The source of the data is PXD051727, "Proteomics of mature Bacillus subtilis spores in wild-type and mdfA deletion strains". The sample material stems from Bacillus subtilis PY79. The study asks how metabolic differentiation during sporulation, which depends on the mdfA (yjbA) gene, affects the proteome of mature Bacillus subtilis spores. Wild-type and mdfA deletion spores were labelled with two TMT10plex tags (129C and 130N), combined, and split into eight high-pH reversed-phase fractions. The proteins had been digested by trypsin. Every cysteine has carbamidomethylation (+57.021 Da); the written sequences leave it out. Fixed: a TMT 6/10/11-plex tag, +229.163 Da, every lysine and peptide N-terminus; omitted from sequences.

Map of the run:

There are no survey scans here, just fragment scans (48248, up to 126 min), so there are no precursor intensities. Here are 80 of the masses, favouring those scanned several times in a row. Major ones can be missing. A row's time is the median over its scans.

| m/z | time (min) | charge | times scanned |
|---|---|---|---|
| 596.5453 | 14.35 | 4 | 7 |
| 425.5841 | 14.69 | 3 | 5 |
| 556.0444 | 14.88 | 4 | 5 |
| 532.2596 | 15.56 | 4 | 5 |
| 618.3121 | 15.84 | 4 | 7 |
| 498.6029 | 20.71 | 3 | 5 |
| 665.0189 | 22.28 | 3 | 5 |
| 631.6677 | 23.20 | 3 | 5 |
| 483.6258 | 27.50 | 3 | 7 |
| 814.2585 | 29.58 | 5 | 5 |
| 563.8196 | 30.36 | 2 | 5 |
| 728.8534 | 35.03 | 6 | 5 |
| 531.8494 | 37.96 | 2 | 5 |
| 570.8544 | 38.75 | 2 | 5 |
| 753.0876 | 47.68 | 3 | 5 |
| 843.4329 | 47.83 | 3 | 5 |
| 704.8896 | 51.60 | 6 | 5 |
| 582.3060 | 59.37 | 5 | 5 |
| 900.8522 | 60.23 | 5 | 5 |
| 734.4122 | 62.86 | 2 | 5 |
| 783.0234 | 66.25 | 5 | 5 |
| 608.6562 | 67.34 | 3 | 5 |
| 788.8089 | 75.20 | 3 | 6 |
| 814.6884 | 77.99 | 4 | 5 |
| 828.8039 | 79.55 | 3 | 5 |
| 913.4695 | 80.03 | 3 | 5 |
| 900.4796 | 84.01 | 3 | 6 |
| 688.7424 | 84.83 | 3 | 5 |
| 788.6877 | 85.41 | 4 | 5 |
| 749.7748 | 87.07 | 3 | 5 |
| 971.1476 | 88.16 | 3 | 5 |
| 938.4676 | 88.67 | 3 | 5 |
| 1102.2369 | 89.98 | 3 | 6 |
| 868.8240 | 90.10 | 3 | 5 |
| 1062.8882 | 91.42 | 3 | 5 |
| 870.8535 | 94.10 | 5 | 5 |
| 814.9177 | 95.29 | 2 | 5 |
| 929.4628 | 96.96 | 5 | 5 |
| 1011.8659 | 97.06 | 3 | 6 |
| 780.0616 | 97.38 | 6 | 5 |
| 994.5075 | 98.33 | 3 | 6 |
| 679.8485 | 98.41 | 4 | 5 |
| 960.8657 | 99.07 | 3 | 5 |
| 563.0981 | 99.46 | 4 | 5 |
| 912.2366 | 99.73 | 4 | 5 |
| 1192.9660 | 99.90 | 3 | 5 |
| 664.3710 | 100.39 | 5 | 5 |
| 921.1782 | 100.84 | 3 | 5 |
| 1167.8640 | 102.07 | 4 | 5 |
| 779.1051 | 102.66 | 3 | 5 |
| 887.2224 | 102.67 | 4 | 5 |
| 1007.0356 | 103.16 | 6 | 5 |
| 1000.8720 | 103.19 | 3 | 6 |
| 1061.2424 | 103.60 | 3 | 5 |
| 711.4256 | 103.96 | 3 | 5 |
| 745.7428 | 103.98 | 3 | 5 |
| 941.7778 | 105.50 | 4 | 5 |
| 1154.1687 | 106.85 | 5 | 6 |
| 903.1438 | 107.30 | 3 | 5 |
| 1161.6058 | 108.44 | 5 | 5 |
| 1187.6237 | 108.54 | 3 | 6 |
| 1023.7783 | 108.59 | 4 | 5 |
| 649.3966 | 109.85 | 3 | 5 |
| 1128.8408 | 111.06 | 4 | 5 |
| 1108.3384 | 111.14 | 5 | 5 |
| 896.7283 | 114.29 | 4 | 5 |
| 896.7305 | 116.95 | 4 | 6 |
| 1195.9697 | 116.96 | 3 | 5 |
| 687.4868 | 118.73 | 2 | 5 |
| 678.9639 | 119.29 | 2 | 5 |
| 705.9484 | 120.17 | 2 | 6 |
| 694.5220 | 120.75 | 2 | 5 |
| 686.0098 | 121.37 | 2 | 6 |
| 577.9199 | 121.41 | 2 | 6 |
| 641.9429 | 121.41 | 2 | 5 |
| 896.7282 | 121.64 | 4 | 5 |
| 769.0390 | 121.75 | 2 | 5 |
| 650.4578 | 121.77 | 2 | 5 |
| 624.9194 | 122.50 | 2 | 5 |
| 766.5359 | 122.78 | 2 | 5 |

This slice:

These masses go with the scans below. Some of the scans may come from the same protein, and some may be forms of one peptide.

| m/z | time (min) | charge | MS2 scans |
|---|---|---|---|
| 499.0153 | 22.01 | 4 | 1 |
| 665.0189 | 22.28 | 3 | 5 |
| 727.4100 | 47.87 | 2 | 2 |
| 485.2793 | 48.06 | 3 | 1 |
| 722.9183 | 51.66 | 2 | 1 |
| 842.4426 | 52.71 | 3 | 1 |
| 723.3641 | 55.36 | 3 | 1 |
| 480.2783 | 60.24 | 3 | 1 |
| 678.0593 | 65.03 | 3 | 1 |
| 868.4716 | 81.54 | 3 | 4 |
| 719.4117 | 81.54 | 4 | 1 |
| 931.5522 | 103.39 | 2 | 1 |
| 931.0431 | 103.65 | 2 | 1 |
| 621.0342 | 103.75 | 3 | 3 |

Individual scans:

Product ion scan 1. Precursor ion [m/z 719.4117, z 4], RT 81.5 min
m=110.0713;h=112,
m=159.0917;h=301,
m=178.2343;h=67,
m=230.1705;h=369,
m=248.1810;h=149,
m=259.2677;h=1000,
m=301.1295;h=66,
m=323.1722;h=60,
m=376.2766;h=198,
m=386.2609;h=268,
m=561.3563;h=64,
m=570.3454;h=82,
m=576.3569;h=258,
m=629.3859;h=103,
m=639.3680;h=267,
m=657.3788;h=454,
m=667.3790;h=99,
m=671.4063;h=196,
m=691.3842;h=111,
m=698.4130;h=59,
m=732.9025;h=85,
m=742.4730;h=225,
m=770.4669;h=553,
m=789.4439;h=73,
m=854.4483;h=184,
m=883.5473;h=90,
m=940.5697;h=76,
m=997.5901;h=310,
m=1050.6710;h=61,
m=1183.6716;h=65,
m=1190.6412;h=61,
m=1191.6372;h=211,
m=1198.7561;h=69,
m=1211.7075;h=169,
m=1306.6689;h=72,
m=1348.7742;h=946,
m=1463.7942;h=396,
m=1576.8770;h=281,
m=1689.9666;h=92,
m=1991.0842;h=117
Ranked matches: unidentified

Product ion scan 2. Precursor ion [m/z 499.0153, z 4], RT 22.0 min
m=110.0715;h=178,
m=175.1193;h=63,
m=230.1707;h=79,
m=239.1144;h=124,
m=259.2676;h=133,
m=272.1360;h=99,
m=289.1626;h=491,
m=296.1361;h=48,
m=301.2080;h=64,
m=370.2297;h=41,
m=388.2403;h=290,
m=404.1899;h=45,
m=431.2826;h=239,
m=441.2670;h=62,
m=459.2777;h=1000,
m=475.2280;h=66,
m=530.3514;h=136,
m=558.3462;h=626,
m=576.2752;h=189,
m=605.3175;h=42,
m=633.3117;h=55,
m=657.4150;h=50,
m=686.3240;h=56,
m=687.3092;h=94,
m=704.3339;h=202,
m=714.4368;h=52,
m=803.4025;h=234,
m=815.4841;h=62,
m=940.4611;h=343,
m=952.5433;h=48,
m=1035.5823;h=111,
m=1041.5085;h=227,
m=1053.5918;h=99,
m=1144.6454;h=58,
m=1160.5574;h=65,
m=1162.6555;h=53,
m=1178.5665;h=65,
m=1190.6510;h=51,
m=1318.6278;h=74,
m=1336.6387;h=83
Ranked matches: {"ASAVVGTHTHVQTADNR": 0.99}
Matched peaks: y1+ = 175.1193; y2+ = 289.1626; y3+ = 404.1899; y4+ = 475.2280; y5+ = 576.2752; y6+ = 704.3339; y7+ = 803.4025; y8+ = 940.4611; y9+ = 1041.5085; y10+ = 1178.5665; y12+ = 1336.6387; b1+ = 301.2080; b2+ = 388.2403; b3+ = 459.2777; b4+ = 558.3462; b5+ = 657.4150; b6+ = 714.4368; b7+ = 815.4841; b8+ = 952.5433; b9+ = 1053.5918; b10+ = 1190.6510; y2-NH3+ = 272.1360; y6-H2O+ = 686.3240; y6-NH3+ = 687.3092; y10-H2O+ = 1160.5574; y12-H2O+ = 1318.6278; b2-H2O+ = 370.2297; b3-H2O+ = 441.2670; b9-H2O+ = 1035.5823; a3+ = 431.2826; a4+ = 530.3514; a10+ = 1162.6555; TH internal = 239.1144; GTH internal = 296.1361; imm H = 110.0715; whole tag = 230.1707

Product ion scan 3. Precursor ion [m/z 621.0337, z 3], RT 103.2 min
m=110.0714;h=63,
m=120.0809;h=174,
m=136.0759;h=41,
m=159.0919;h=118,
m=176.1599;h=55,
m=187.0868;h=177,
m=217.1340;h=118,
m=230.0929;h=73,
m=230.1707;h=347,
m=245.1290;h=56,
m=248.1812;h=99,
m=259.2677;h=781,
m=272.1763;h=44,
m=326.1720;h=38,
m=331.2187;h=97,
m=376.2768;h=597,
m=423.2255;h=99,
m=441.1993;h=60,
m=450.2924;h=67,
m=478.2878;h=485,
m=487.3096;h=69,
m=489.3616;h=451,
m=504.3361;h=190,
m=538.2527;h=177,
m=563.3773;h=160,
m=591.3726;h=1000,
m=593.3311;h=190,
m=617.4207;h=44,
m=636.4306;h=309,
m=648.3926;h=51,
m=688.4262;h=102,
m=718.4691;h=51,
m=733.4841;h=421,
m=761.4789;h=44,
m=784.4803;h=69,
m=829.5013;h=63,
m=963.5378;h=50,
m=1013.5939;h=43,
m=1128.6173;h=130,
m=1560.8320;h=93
Ranked matches: {"TFLPPLDDPFLK": 0.99}
Matched peaks: y1+ = 376.2768; y2+ = 489.3616; y3+ = 636.4306; y4+ = 733.4841; y6+ = 963.5378; b1+ = 331.2187; b2+ = 478.2878; b3+ = 591.3726; b4+ = 688.4262; b7+ = 1013.5939; b8+ = 1128.6173; a2+ = 450.2924; a3+ = 563.3773; PF-CO internal = 217.1340; PF internal = 245.1290; PLD internal = 326.1720; PPLD internal = 423.2255; PLDD internal = 441.1993; PPLDD internal = 538.2527; imm F = 120.0809; whole tag = 230.1707

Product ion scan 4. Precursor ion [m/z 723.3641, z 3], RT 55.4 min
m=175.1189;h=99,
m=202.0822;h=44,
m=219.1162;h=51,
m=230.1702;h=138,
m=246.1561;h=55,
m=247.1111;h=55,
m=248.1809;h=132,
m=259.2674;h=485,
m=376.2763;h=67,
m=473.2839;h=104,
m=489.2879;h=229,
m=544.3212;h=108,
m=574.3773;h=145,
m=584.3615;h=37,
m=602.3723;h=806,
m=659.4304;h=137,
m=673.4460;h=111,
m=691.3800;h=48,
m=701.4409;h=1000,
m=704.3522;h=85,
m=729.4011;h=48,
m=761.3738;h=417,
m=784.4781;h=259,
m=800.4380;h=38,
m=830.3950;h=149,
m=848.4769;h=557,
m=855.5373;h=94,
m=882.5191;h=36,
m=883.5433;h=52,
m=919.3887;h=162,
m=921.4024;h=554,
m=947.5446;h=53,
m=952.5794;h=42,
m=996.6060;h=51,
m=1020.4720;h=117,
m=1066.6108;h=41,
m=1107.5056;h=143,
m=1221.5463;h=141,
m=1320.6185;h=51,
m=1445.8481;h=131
Ranked matches: {"GTTLVM(ox)VNSVCGCAGGIAR": 0.99}
Matched peaks: y1+ = 175.1189; y2+ = 246.1561; y5+ = 473.2839; y6+ = 544.3212; y7+ = 704.3522; y8+ = 761.3738; y9+ = 921.4024; y10+ = 1020.4720; y11+ = 1107.5056; y12+ = 1221.5463; y13+ = 1320.6185; b3+ = 489.2879; b4+ = 602.3723; b5+ = 701.4409; b6+ = 848.4769; b7+ = 947.5446; b4-H2O+ = 584.3615; b6-CH4SO+ = 784.4781; b7-CH4SO+ = 883.5433; a4+ = 574.3773; a5+ = 673.4460; NS internal = 202.0822; VM(ox)-CO internal = 219.1162; VM(ox) internal = 247.1111; whole tag = 230.1702

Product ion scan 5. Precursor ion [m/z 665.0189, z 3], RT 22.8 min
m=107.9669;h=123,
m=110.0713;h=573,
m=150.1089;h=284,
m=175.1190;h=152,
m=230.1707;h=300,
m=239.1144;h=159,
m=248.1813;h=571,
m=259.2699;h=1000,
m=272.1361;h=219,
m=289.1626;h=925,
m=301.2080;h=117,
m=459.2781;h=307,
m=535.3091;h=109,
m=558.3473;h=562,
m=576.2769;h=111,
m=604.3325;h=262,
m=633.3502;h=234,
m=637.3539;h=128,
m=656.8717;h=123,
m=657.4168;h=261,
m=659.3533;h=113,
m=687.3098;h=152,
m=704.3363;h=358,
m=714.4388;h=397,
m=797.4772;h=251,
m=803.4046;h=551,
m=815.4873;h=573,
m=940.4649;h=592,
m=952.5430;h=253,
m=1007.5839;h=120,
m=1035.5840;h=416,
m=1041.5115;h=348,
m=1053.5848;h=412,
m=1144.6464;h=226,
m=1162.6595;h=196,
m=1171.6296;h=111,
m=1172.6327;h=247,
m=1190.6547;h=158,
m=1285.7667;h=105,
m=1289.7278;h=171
Same neutral mass as scan 2, in a different charge state. Shared peaks include that scan's b10+, y1+, y2+, y5+, y6+, y7+, y8+ and y9+.
Ranked matches: {"ASAVVGTHTHVQTADNR": 0.99}
Matched peaks: y1+ = 175.1190; y2+ = 289.1626; y5+ = 576.2769; y6+ = 704.3363; y7+ = 803.4046; y8+ = 940.4649; y9+ = 1041.5115; b1+ = 301.2080; b3+ = 459.2781; b4+ = 558.3473; b5+ = 657.4168; b6+ = 714.4388; b7+ = 815.4873; b8+ = 952.5430; b9+ = 1053.5848; b10+ = 1190.6547; b11+ = 1289.7278; y2-NH3+ = 272.1361; y6-NH3+ = 687.3098; b7-H2O+ = 797.4772; b9-H2O+ = 1035.5840; b10-H2O+ = 1172.6327; a10+ = 1162.6595; TH internal = 239.1144; imm H = 110.0713; whole tag = 230.1707

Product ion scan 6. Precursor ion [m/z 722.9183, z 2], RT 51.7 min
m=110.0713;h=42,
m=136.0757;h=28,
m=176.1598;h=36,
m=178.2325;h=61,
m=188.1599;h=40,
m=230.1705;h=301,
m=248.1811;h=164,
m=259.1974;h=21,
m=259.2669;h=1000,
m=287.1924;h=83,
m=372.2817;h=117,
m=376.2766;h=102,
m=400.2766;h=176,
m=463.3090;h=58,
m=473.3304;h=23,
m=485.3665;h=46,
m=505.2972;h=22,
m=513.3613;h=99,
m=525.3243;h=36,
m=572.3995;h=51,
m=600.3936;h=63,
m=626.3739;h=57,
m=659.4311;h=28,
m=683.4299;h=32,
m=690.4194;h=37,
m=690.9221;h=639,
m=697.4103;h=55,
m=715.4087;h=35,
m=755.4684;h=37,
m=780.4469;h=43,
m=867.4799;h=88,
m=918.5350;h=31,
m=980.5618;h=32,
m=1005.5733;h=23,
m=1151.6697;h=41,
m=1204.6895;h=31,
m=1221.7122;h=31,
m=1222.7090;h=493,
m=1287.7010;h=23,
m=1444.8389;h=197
Ranked matches: {"GLISM(ox)AYSK with an M+1 precursor": 0.99}
Matched peaks: y1+ = 376.2766; y2+ = 463.3090; y3+ = 626.3739; y4+ = 697.4103; b1+ = 287.1924; b2+ = 400.2766; b3+ = 513.3613; b4+ = 600.3936; y5-CH4SO+ = 780.4469; y6-CH4SO+ = 867.4799; y7-CH4SO+ = 980.5618; b5-CH4SO+ = 683.4299; a1+ = 259.1974; a2+ = 372.2817; a3+ = 485.3665; a4+ = 572.3995; prec-CH4SO++ = 690.4194; imm Y = 136.0757; whole tag = 230.1705; prec-CH4SO++ 13C = 690.9221

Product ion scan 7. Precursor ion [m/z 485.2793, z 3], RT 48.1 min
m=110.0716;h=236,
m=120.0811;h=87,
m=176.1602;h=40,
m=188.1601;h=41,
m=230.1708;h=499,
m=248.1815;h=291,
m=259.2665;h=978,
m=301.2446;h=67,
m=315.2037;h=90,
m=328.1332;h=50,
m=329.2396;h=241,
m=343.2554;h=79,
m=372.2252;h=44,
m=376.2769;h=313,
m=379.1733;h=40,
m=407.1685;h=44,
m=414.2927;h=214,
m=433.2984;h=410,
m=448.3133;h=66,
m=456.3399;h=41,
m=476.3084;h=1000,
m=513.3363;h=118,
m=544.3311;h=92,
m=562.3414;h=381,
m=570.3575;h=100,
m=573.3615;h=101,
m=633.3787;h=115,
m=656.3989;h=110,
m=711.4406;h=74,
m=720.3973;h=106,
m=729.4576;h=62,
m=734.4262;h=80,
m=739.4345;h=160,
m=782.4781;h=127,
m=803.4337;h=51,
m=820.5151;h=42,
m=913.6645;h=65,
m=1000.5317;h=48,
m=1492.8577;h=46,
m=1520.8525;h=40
Ranked matches: {"VFPM(ox)TAEGK": 0.90}
Matched peaks: y1+ = 376.2769; y2+ = 433.2984; y3+ = 562.3414; y4+ = 633.3787; y5+ = 734.4262; b1+ = 329.2396; b2+ = 476.3084; b3+ = 573.3615; b4+ = 720.3973; y3-H2O+ = 544.3311; b4-CH4SO+ = 656.3989; b5-H2O+ = 803.4337; a1+ = 301.2446; a2+ = 448.3133; imm F = 120.0811; whole tag = 230.1708

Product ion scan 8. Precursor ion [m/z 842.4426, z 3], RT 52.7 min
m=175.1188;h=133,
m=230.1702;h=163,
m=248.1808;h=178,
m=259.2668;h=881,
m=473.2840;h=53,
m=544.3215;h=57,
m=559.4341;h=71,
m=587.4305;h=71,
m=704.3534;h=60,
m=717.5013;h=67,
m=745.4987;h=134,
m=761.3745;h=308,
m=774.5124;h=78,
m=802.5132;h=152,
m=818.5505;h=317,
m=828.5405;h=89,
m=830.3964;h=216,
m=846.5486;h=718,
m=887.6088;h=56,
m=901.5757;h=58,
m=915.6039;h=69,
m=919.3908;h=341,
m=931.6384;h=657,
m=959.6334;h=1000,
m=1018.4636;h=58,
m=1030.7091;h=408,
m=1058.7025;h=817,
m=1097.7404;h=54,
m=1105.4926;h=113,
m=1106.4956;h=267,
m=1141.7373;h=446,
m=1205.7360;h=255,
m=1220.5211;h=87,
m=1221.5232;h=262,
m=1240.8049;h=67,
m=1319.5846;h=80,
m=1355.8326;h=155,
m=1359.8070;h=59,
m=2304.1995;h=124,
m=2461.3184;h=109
Compared with scan 4, this peptide measures about 357.24 Da heavier. Shared peaks include that scan's y1+, y5+, y6+, y7+ and y8+. Moved by the same mass: scan 4's b6+ to 1205.7360 (b7+ here).
Ranked matches: {"KGTTLVM(ox)VNSVCGCAGGIAR": 0.90}
Matched peaks: y1+ = 175.1188; y5+ = 473.2840; y6+ = 544.3215; y7+ = 704.3534; y8+ = 761.3745; b1+ = 587.4305; b3+ = 745.4987; b4+ = 846.5486; b5+ = 959.6334; b6+ = 1058.7025; b7+ = 1205.7360; b4-H2O+ = 828.5405; b7-CH4SO+ = 1141.7373; b8-CH4SO+ = 1240.8049; a1+ = 559.4341; a3+ = 717.5013; a4+ = 818.5505; a5+ = 931.6384; a6+ = 1030.7091; whole tag = 230.1702

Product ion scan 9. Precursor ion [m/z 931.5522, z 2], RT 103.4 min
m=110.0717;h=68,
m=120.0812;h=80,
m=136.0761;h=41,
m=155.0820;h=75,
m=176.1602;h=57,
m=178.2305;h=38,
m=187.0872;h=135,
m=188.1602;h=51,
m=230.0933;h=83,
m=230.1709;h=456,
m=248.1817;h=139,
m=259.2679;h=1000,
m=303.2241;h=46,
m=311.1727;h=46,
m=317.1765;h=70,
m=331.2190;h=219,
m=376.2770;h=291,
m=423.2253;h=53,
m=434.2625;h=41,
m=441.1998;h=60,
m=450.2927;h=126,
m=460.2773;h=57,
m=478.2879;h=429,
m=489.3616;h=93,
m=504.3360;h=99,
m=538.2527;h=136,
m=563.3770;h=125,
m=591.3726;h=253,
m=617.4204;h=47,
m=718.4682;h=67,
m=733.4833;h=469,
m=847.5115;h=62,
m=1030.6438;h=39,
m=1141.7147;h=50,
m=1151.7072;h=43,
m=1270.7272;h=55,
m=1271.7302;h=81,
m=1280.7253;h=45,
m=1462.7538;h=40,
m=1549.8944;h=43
Ranked matches: {"TFLPPLDDPFLK with an M+1 precursor": 0.99}
Matched peaks: y1+ = 376.2770; y2+ = 489.3616; y4+ = 733.4833; y9+ = 1270.7272; b1+ = 331.2190; b2+ = 478.2879; b3+ = 591.3726; b2-H2O+ = 460.2773; a1+ = 303.2241; a2+ = 450.2927; a3+ = 563.3770; PPLD internal = 423.2253; PLDD internal = 441.1998; PPLDD internal = 538.2527; imm F = 120.0812; whole tag = 230.1709; y9+ 13C = 1271.7302

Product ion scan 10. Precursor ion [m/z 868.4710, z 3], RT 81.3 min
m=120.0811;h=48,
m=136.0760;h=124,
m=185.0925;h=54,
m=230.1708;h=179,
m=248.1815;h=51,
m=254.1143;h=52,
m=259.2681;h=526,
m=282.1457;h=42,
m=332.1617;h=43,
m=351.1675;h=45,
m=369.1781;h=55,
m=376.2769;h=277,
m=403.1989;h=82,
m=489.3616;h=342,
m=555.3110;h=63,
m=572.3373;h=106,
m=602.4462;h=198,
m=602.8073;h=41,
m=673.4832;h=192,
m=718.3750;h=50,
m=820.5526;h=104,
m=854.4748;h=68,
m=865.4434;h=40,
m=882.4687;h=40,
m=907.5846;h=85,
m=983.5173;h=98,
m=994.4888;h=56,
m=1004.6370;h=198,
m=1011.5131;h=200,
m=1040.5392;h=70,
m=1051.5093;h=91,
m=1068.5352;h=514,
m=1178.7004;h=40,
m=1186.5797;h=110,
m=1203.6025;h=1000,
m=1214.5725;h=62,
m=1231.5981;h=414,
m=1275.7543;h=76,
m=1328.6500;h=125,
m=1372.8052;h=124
Ranked matches: {"ARDYFEGYPPSSPSFAILK": 0.99}
Matched peaks: y1+ = 376.2769; y2+ = 489.3616; y3+ = 602.4462; y4+ = 673.4832; y5+ = 820.5526; y6+ = 907.5846; y7+ = 1004.6370; y9+ = 1178.7004; y10+ = 1275.7543; y11+ = 1372.8052; b3+ = 572.3373; b5+ = 882.4687; b6+ = 1011.5131; b7+ = 1068.5352; b8+ = 1231.5981; b9+ = 1328.6500; b3-NH3+ = 555.3110; b4-NH3+ = 718.3750; b5-NH3+ = 865.4434; b6-NH3+ = 994.4888; b7-NH3+ = 1051.5093; b8-NH3+ = 1214.5725; a5+ = 854.4748; a6+ = 983.5173; a7+ = 1040.5392; a8+ = 1203.6025; PS internal = 185.0925; PPS internal = 282.1457; PSF internal = 332.1617; PPSS internal = 369.1781; PSFA internal = 403.1989; imm F = 120.0811; imm Y = 136.0760; whole tag = 230.1708

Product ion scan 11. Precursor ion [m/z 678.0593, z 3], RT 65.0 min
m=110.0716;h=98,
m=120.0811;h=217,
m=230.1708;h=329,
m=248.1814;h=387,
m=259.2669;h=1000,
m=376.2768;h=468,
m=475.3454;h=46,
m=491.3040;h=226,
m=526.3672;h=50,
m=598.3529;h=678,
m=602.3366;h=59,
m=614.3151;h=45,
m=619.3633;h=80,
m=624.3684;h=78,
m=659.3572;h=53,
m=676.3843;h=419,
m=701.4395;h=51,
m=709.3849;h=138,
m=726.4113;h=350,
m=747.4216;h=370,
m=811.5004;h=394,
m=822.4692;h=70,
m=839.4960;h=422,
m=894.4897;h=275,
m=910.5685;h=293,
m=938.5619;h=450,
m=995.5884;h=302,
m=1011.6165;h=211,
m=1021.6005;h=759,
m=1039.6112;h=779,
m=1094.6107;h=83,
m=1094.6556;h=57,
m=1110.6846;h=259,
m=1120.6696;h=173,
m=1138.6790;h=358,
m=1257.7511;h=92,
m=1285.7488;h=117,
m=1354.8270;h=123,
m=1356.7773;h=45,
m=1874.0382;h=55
Ranked matches: {"RPDQLVTVFAGQDK": 0.99}
Matched peaks: y1+ = 376.2768; y2+ = 491.3040; y3+ = 619.3633; y4+ = 676.3843; y5+ = 747.4216; y6+ = 894.4897; y8+ = 1094.6107; b3+ = 598.3529; b4+ = 726.4113; b5+ = 839.4960; b6+ = 938.5619; b7+ = 1039.6112; b8+ = 1138.6790; b9+ = 1285.7488; b10+ = 1356.7773; y3-NH3+ = 602.3366; y4-NH3+ = 659.3572; b4-NH3+ = 709.3849; b5-NH3+ = 822.4692; b7-H2O+ = 1021.6005; b8-H2O+ = 1120.6696; a5+ = 811.5004; a6+ = 910.5685; a7+ = 1011.6165; a8+ = 1110.6846; a9+ = 1257.7511; imm F = 120.0811; whole tag = 230.1708

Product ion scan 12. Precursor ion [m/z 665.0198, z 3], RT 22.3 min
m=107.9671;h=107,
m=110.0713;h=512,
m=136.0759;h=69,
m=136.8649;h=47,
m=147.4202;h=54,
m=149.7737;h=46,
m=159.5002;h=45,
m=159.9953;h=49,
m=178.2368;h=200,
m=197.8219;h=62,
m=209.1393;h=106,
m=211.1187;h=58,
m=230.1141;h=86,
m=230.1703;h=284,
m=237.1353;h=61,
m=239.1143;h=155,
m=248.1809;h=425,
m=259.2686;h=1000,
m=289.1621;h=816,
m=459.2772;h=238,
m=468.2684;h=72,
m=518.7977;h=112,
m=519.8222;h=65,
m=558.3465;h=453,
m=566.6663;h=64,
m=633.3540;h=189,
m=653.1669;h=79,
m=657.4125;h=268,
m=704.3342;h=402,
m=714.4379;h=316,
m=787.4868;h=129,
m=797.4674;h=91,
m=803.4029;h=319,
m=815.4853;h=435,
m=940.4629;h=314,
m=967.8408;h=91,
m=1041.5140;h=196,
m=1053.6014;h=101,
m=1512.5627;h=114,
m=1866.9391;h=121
The same precursor as scan 5. The peaks in common include that scan's b6+, b7+, b9+, y2+, y6+, y7+, y8+ and y9+.
Ranked matches: {"ASAVVGTHTHVQTADNR": 0.99}
Matched peaks: y2+ = 289.1621; y6+ = 704.3342; y7+ = 803.4029; y8+ = 940.4629; y9+ = 1041.5140; b3+ = 459.2772; b4+ = 558.3465; b5+ = 657.4125; b6+ = 714.4379; b7+ = 815.4853; b9+ = 1053.6014; b7-H2O+ = 797.4674; a7+ = 787.4868; HV-CO internal = 209.1393; TH-CO internal = 211.1187; QT internal = 230.1141; HV internal = 237.1353; TH internal = 239.1143; imm H = 110.0713; whole tag = 230.1703

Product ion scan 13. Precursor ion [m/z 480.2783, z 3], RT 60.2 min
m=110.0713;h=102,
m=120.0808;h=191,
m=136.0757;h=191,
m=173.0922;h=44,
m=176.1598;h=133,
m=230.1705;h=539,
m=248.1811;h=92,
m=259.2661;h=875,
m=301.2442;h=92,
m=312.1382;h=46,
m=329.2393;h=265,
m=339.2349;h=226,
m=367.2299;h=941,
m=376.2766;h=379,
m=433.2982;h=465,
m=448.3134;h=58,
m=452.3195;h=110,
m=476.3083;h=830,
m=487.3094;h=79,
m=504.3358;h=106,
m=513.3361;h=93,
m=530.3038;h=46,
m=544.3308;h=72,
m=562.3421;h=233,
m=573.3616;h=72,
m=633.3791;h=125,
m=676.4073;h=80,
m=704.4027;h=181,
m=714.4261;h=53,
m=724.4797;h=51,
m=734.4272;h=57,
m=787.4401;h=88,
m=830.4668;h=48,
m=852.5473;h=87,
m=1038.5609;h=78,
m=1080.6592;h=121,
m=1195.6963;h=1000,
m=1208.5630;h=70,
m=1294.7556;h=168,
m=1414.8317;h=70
Ranked matches: {"VFPMTAEGK with an M+1 precursor": 0.99}
Matched peaks: y1+ = 376.2766; y2+ = 433.2982; y3+ = 562.3421; y4+ = 633.3791; y5+ = 734.4272; b1+ = 329.2393; b2+ = 476.3083; b3+ = 573.3616; b4+ = 704.4027; y3-H2O+ = 544.3308; b5-H2O+ = 787.4401; a1+ = 301.2442; a2+ = 448.3134; a4+ = 676.4073; imm F = 120.0808; whole tag = 230.1705

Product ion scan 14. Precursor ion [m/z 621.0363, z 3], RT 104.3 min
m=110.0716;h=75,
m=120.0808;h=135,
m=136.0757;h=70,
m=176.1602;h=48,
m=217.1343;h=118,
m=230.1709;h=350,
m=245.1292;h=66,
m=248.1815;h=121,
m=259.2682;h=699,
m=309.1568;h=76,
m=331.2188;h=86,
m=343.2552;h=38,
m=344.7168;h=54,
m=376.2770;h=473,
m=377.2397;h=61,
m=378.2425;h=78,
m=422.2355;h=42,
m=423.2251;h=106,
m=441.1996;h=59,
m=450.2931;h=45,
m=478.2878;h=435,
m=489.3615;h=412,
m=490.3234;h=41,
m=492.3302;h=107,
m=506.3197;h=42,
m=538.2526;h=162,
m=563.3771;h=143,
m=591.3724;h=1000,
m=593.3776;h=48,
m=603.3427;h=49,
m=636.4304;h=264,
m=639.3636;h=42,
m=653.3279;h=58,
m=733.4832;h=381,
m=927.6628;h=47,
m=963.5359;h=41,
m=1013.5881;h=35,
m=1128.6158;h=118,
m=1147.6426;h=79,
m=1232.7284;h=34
The same precursor as scan 3. Shared peaks include that scan's b3+, b7+, b8+, y1+, y2+, y3+, y4+ and y6+.
Ranked matches: {"TFLPPLDDPFLK": 0.99}
Matched peaks: y1+ = 376.2770; y2+ = 489.3615; y3+ = 636.4304; y4+ = 733.4832; y6+ = 963.5359; b1+ = 331.2188; b2+ = 478.2878; b3+ = 591.3724; b7+ = 1013.5881; b8+ = 1128.6158; a2+ = 450.2931; a3+ = 563.3771; PF-CO internal = 217.1343; PF internal = 245.1292; PPLD internal = 423.2251; PLDD internal = 441.1996; PPLDD internal = 538.2526; imm F = 120.0808; whole tag = 230.1709

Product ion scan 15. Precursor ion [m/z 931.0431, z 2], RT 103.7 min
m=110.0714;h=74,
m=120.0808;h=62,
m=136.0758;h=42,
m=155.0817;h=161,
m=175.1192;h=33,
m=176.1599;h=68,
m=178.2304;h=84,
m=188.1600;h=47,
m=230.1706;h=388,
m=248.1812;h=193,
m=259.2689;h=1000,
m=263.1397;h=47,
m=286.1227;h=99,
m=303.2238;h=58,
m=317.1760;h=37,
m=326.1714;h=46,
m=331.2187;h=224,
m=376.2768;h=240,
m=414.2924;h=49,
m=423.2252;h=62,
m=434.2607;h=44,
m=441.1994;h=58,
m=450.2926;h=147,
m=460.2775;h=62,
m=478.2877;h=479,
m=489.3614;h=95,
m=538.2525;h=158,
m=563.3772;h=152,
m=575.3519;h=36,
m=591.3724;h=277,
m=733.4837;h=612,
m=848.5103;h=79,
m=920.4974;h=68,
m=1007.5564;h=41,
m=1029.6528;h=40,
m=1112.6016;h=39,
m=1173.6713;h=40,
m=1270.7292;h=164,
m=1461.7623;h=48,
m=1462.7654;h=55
The same neutral mass as scan 3, in a different charge state and at about the same time. Shared peaks include that scan's b1+, b2+, b3+, y1+, y2+ and y4+.
Ranked matches: {"TFLPPLDDPFLK": 0.99}
Matched peaks: y1+ = 376.2768; y2+ = 489.3614; y4+ = 733.4837; y5+ = 848.5103; y8+ = 1173.6713; y9+ = 1270.7292; b1+ = 331.2187; b2+ = 478.2877; b3+ = 591.3724; b2-H2O+ = 460.2775; a1+ = 303.2238; a2+ = 450.2926; a3+ = 563.3772; PLD internal = 326.1714; PPLD internal = 423.2252; PLDD internal = 441.1994; PPLDD internal = 538.2525; imm F = 120.0808; whole tag = 230.1706

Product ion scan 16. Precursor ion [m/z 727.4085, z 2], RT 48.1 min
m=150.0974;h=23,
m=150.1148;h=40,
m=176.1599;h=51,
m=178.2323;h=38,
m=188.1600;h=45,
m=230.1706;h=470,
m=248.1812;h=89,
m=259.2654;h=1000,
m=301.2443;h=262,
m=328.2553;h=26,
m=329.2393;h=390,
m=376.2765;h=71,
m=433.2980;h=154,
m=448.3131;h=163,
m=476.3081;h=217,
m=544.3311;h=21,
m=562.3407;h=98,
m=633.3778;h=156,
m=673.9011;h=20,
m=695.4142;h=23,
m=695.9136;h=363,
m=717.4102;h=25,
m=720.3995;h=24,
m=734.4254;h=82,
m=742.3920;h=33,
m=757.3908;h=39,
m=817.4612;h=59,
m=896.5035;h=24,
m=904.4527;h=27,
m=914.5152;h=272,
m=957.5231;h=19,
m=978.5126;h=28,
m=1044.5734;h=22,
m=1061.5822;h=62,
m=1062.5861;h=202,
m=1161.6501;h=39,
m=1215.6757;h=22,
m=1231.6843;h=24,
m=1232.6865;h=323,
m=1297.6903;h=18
The same neutral mass as scan 7, in a different charge state and at about the same time. The peaks in common include scan 7's b1+, b2+, b4+, y1+, y2+, y3+, y4+ and y5+.
Ranked matches: {"VFPM(ox)TAEGK": 0.99}
Matched peaks: y1+ = 376.2765; y2+ = 433.2980; y3+ = 562.3407; y4+ = 633.3778; y5+ = 734.4254; y7+ = 978.5126; b1+ = 329.2393; b2+ = 476.3081; b4+ = 720.3995; y3-H2O+ = 544.3311; y6-CH4SO+ = 817.4612; y7-CH4SO+ = 914.5152; y8-CH4SO+ = 1061.5822; b7-CH4SO+ = 957.5231; a1+ = 301.2443; a2+ = 448.3131; prec-CH4SO++ = 695.4142; whole tag = 230.1706

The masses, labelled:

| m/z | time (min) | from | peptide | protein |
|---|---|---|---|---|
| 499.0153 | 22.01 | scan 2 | ASAVVGTHTHVQTADNR | ymdB |
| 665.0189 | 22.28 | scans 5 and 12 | ASAVVGTHTHVQTADNR | ymdB |
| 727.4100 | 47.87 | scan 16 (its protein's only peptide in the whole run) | VFPM(ox)TAEGK | greA (rests on one peptide) |
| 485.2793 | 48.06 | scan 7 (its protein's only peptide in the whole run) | VFPM(ox)TAEGK | greA (rests on one peptide) |
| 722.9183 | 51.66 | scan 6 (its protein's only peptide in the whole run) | GLISM(ox)AYSK with an M+1 precursor | yqeW (rests on one peptide) |
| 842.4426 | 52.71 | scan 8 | KGTTLVM(ox)VNSVCGCAGGIAR | brxB |
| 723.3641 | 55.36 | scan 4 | GTTLVM(ox)VNSVCGCAGGIAR | brxB |
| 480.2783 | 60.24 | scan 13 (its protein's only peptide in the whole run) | VFPMTAEGK with an M+1 precursor | greA (rests on one peptide) |
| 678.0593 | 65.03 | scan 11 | RPDQLVTVFAGQDK | brxB |
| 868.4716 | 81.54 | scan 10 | ARDYFEGYPPSSPSFAILK | brxB |
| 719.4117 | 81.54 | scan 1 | unknown | - |
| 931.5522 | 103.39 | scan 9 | TFLPPLDDPFLK with an M+1 precursor | ymdB |
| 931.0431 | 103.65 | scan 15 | TFLPPLDDPFLK | ymdB |
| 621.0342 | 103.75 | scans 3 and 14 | TFLPPLDDPFLK | ymdB |

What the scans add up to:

- Scans 2, 3, 5, 9, 12, 14 and 15: 2 peptides of 2',3'-cyclic-nucleotide 2'-phosphodiesterase (ymdB, O31775). These scans cover residues 119-130 and 168-184 of its 264 residues.
- Scans 4, 8, 10 and 11: 4 peptides of Bacilliredoxin BrxB (brxB, P54534). These scans cover residues 41-60, 72-85 and 91-109 of its 145 residues.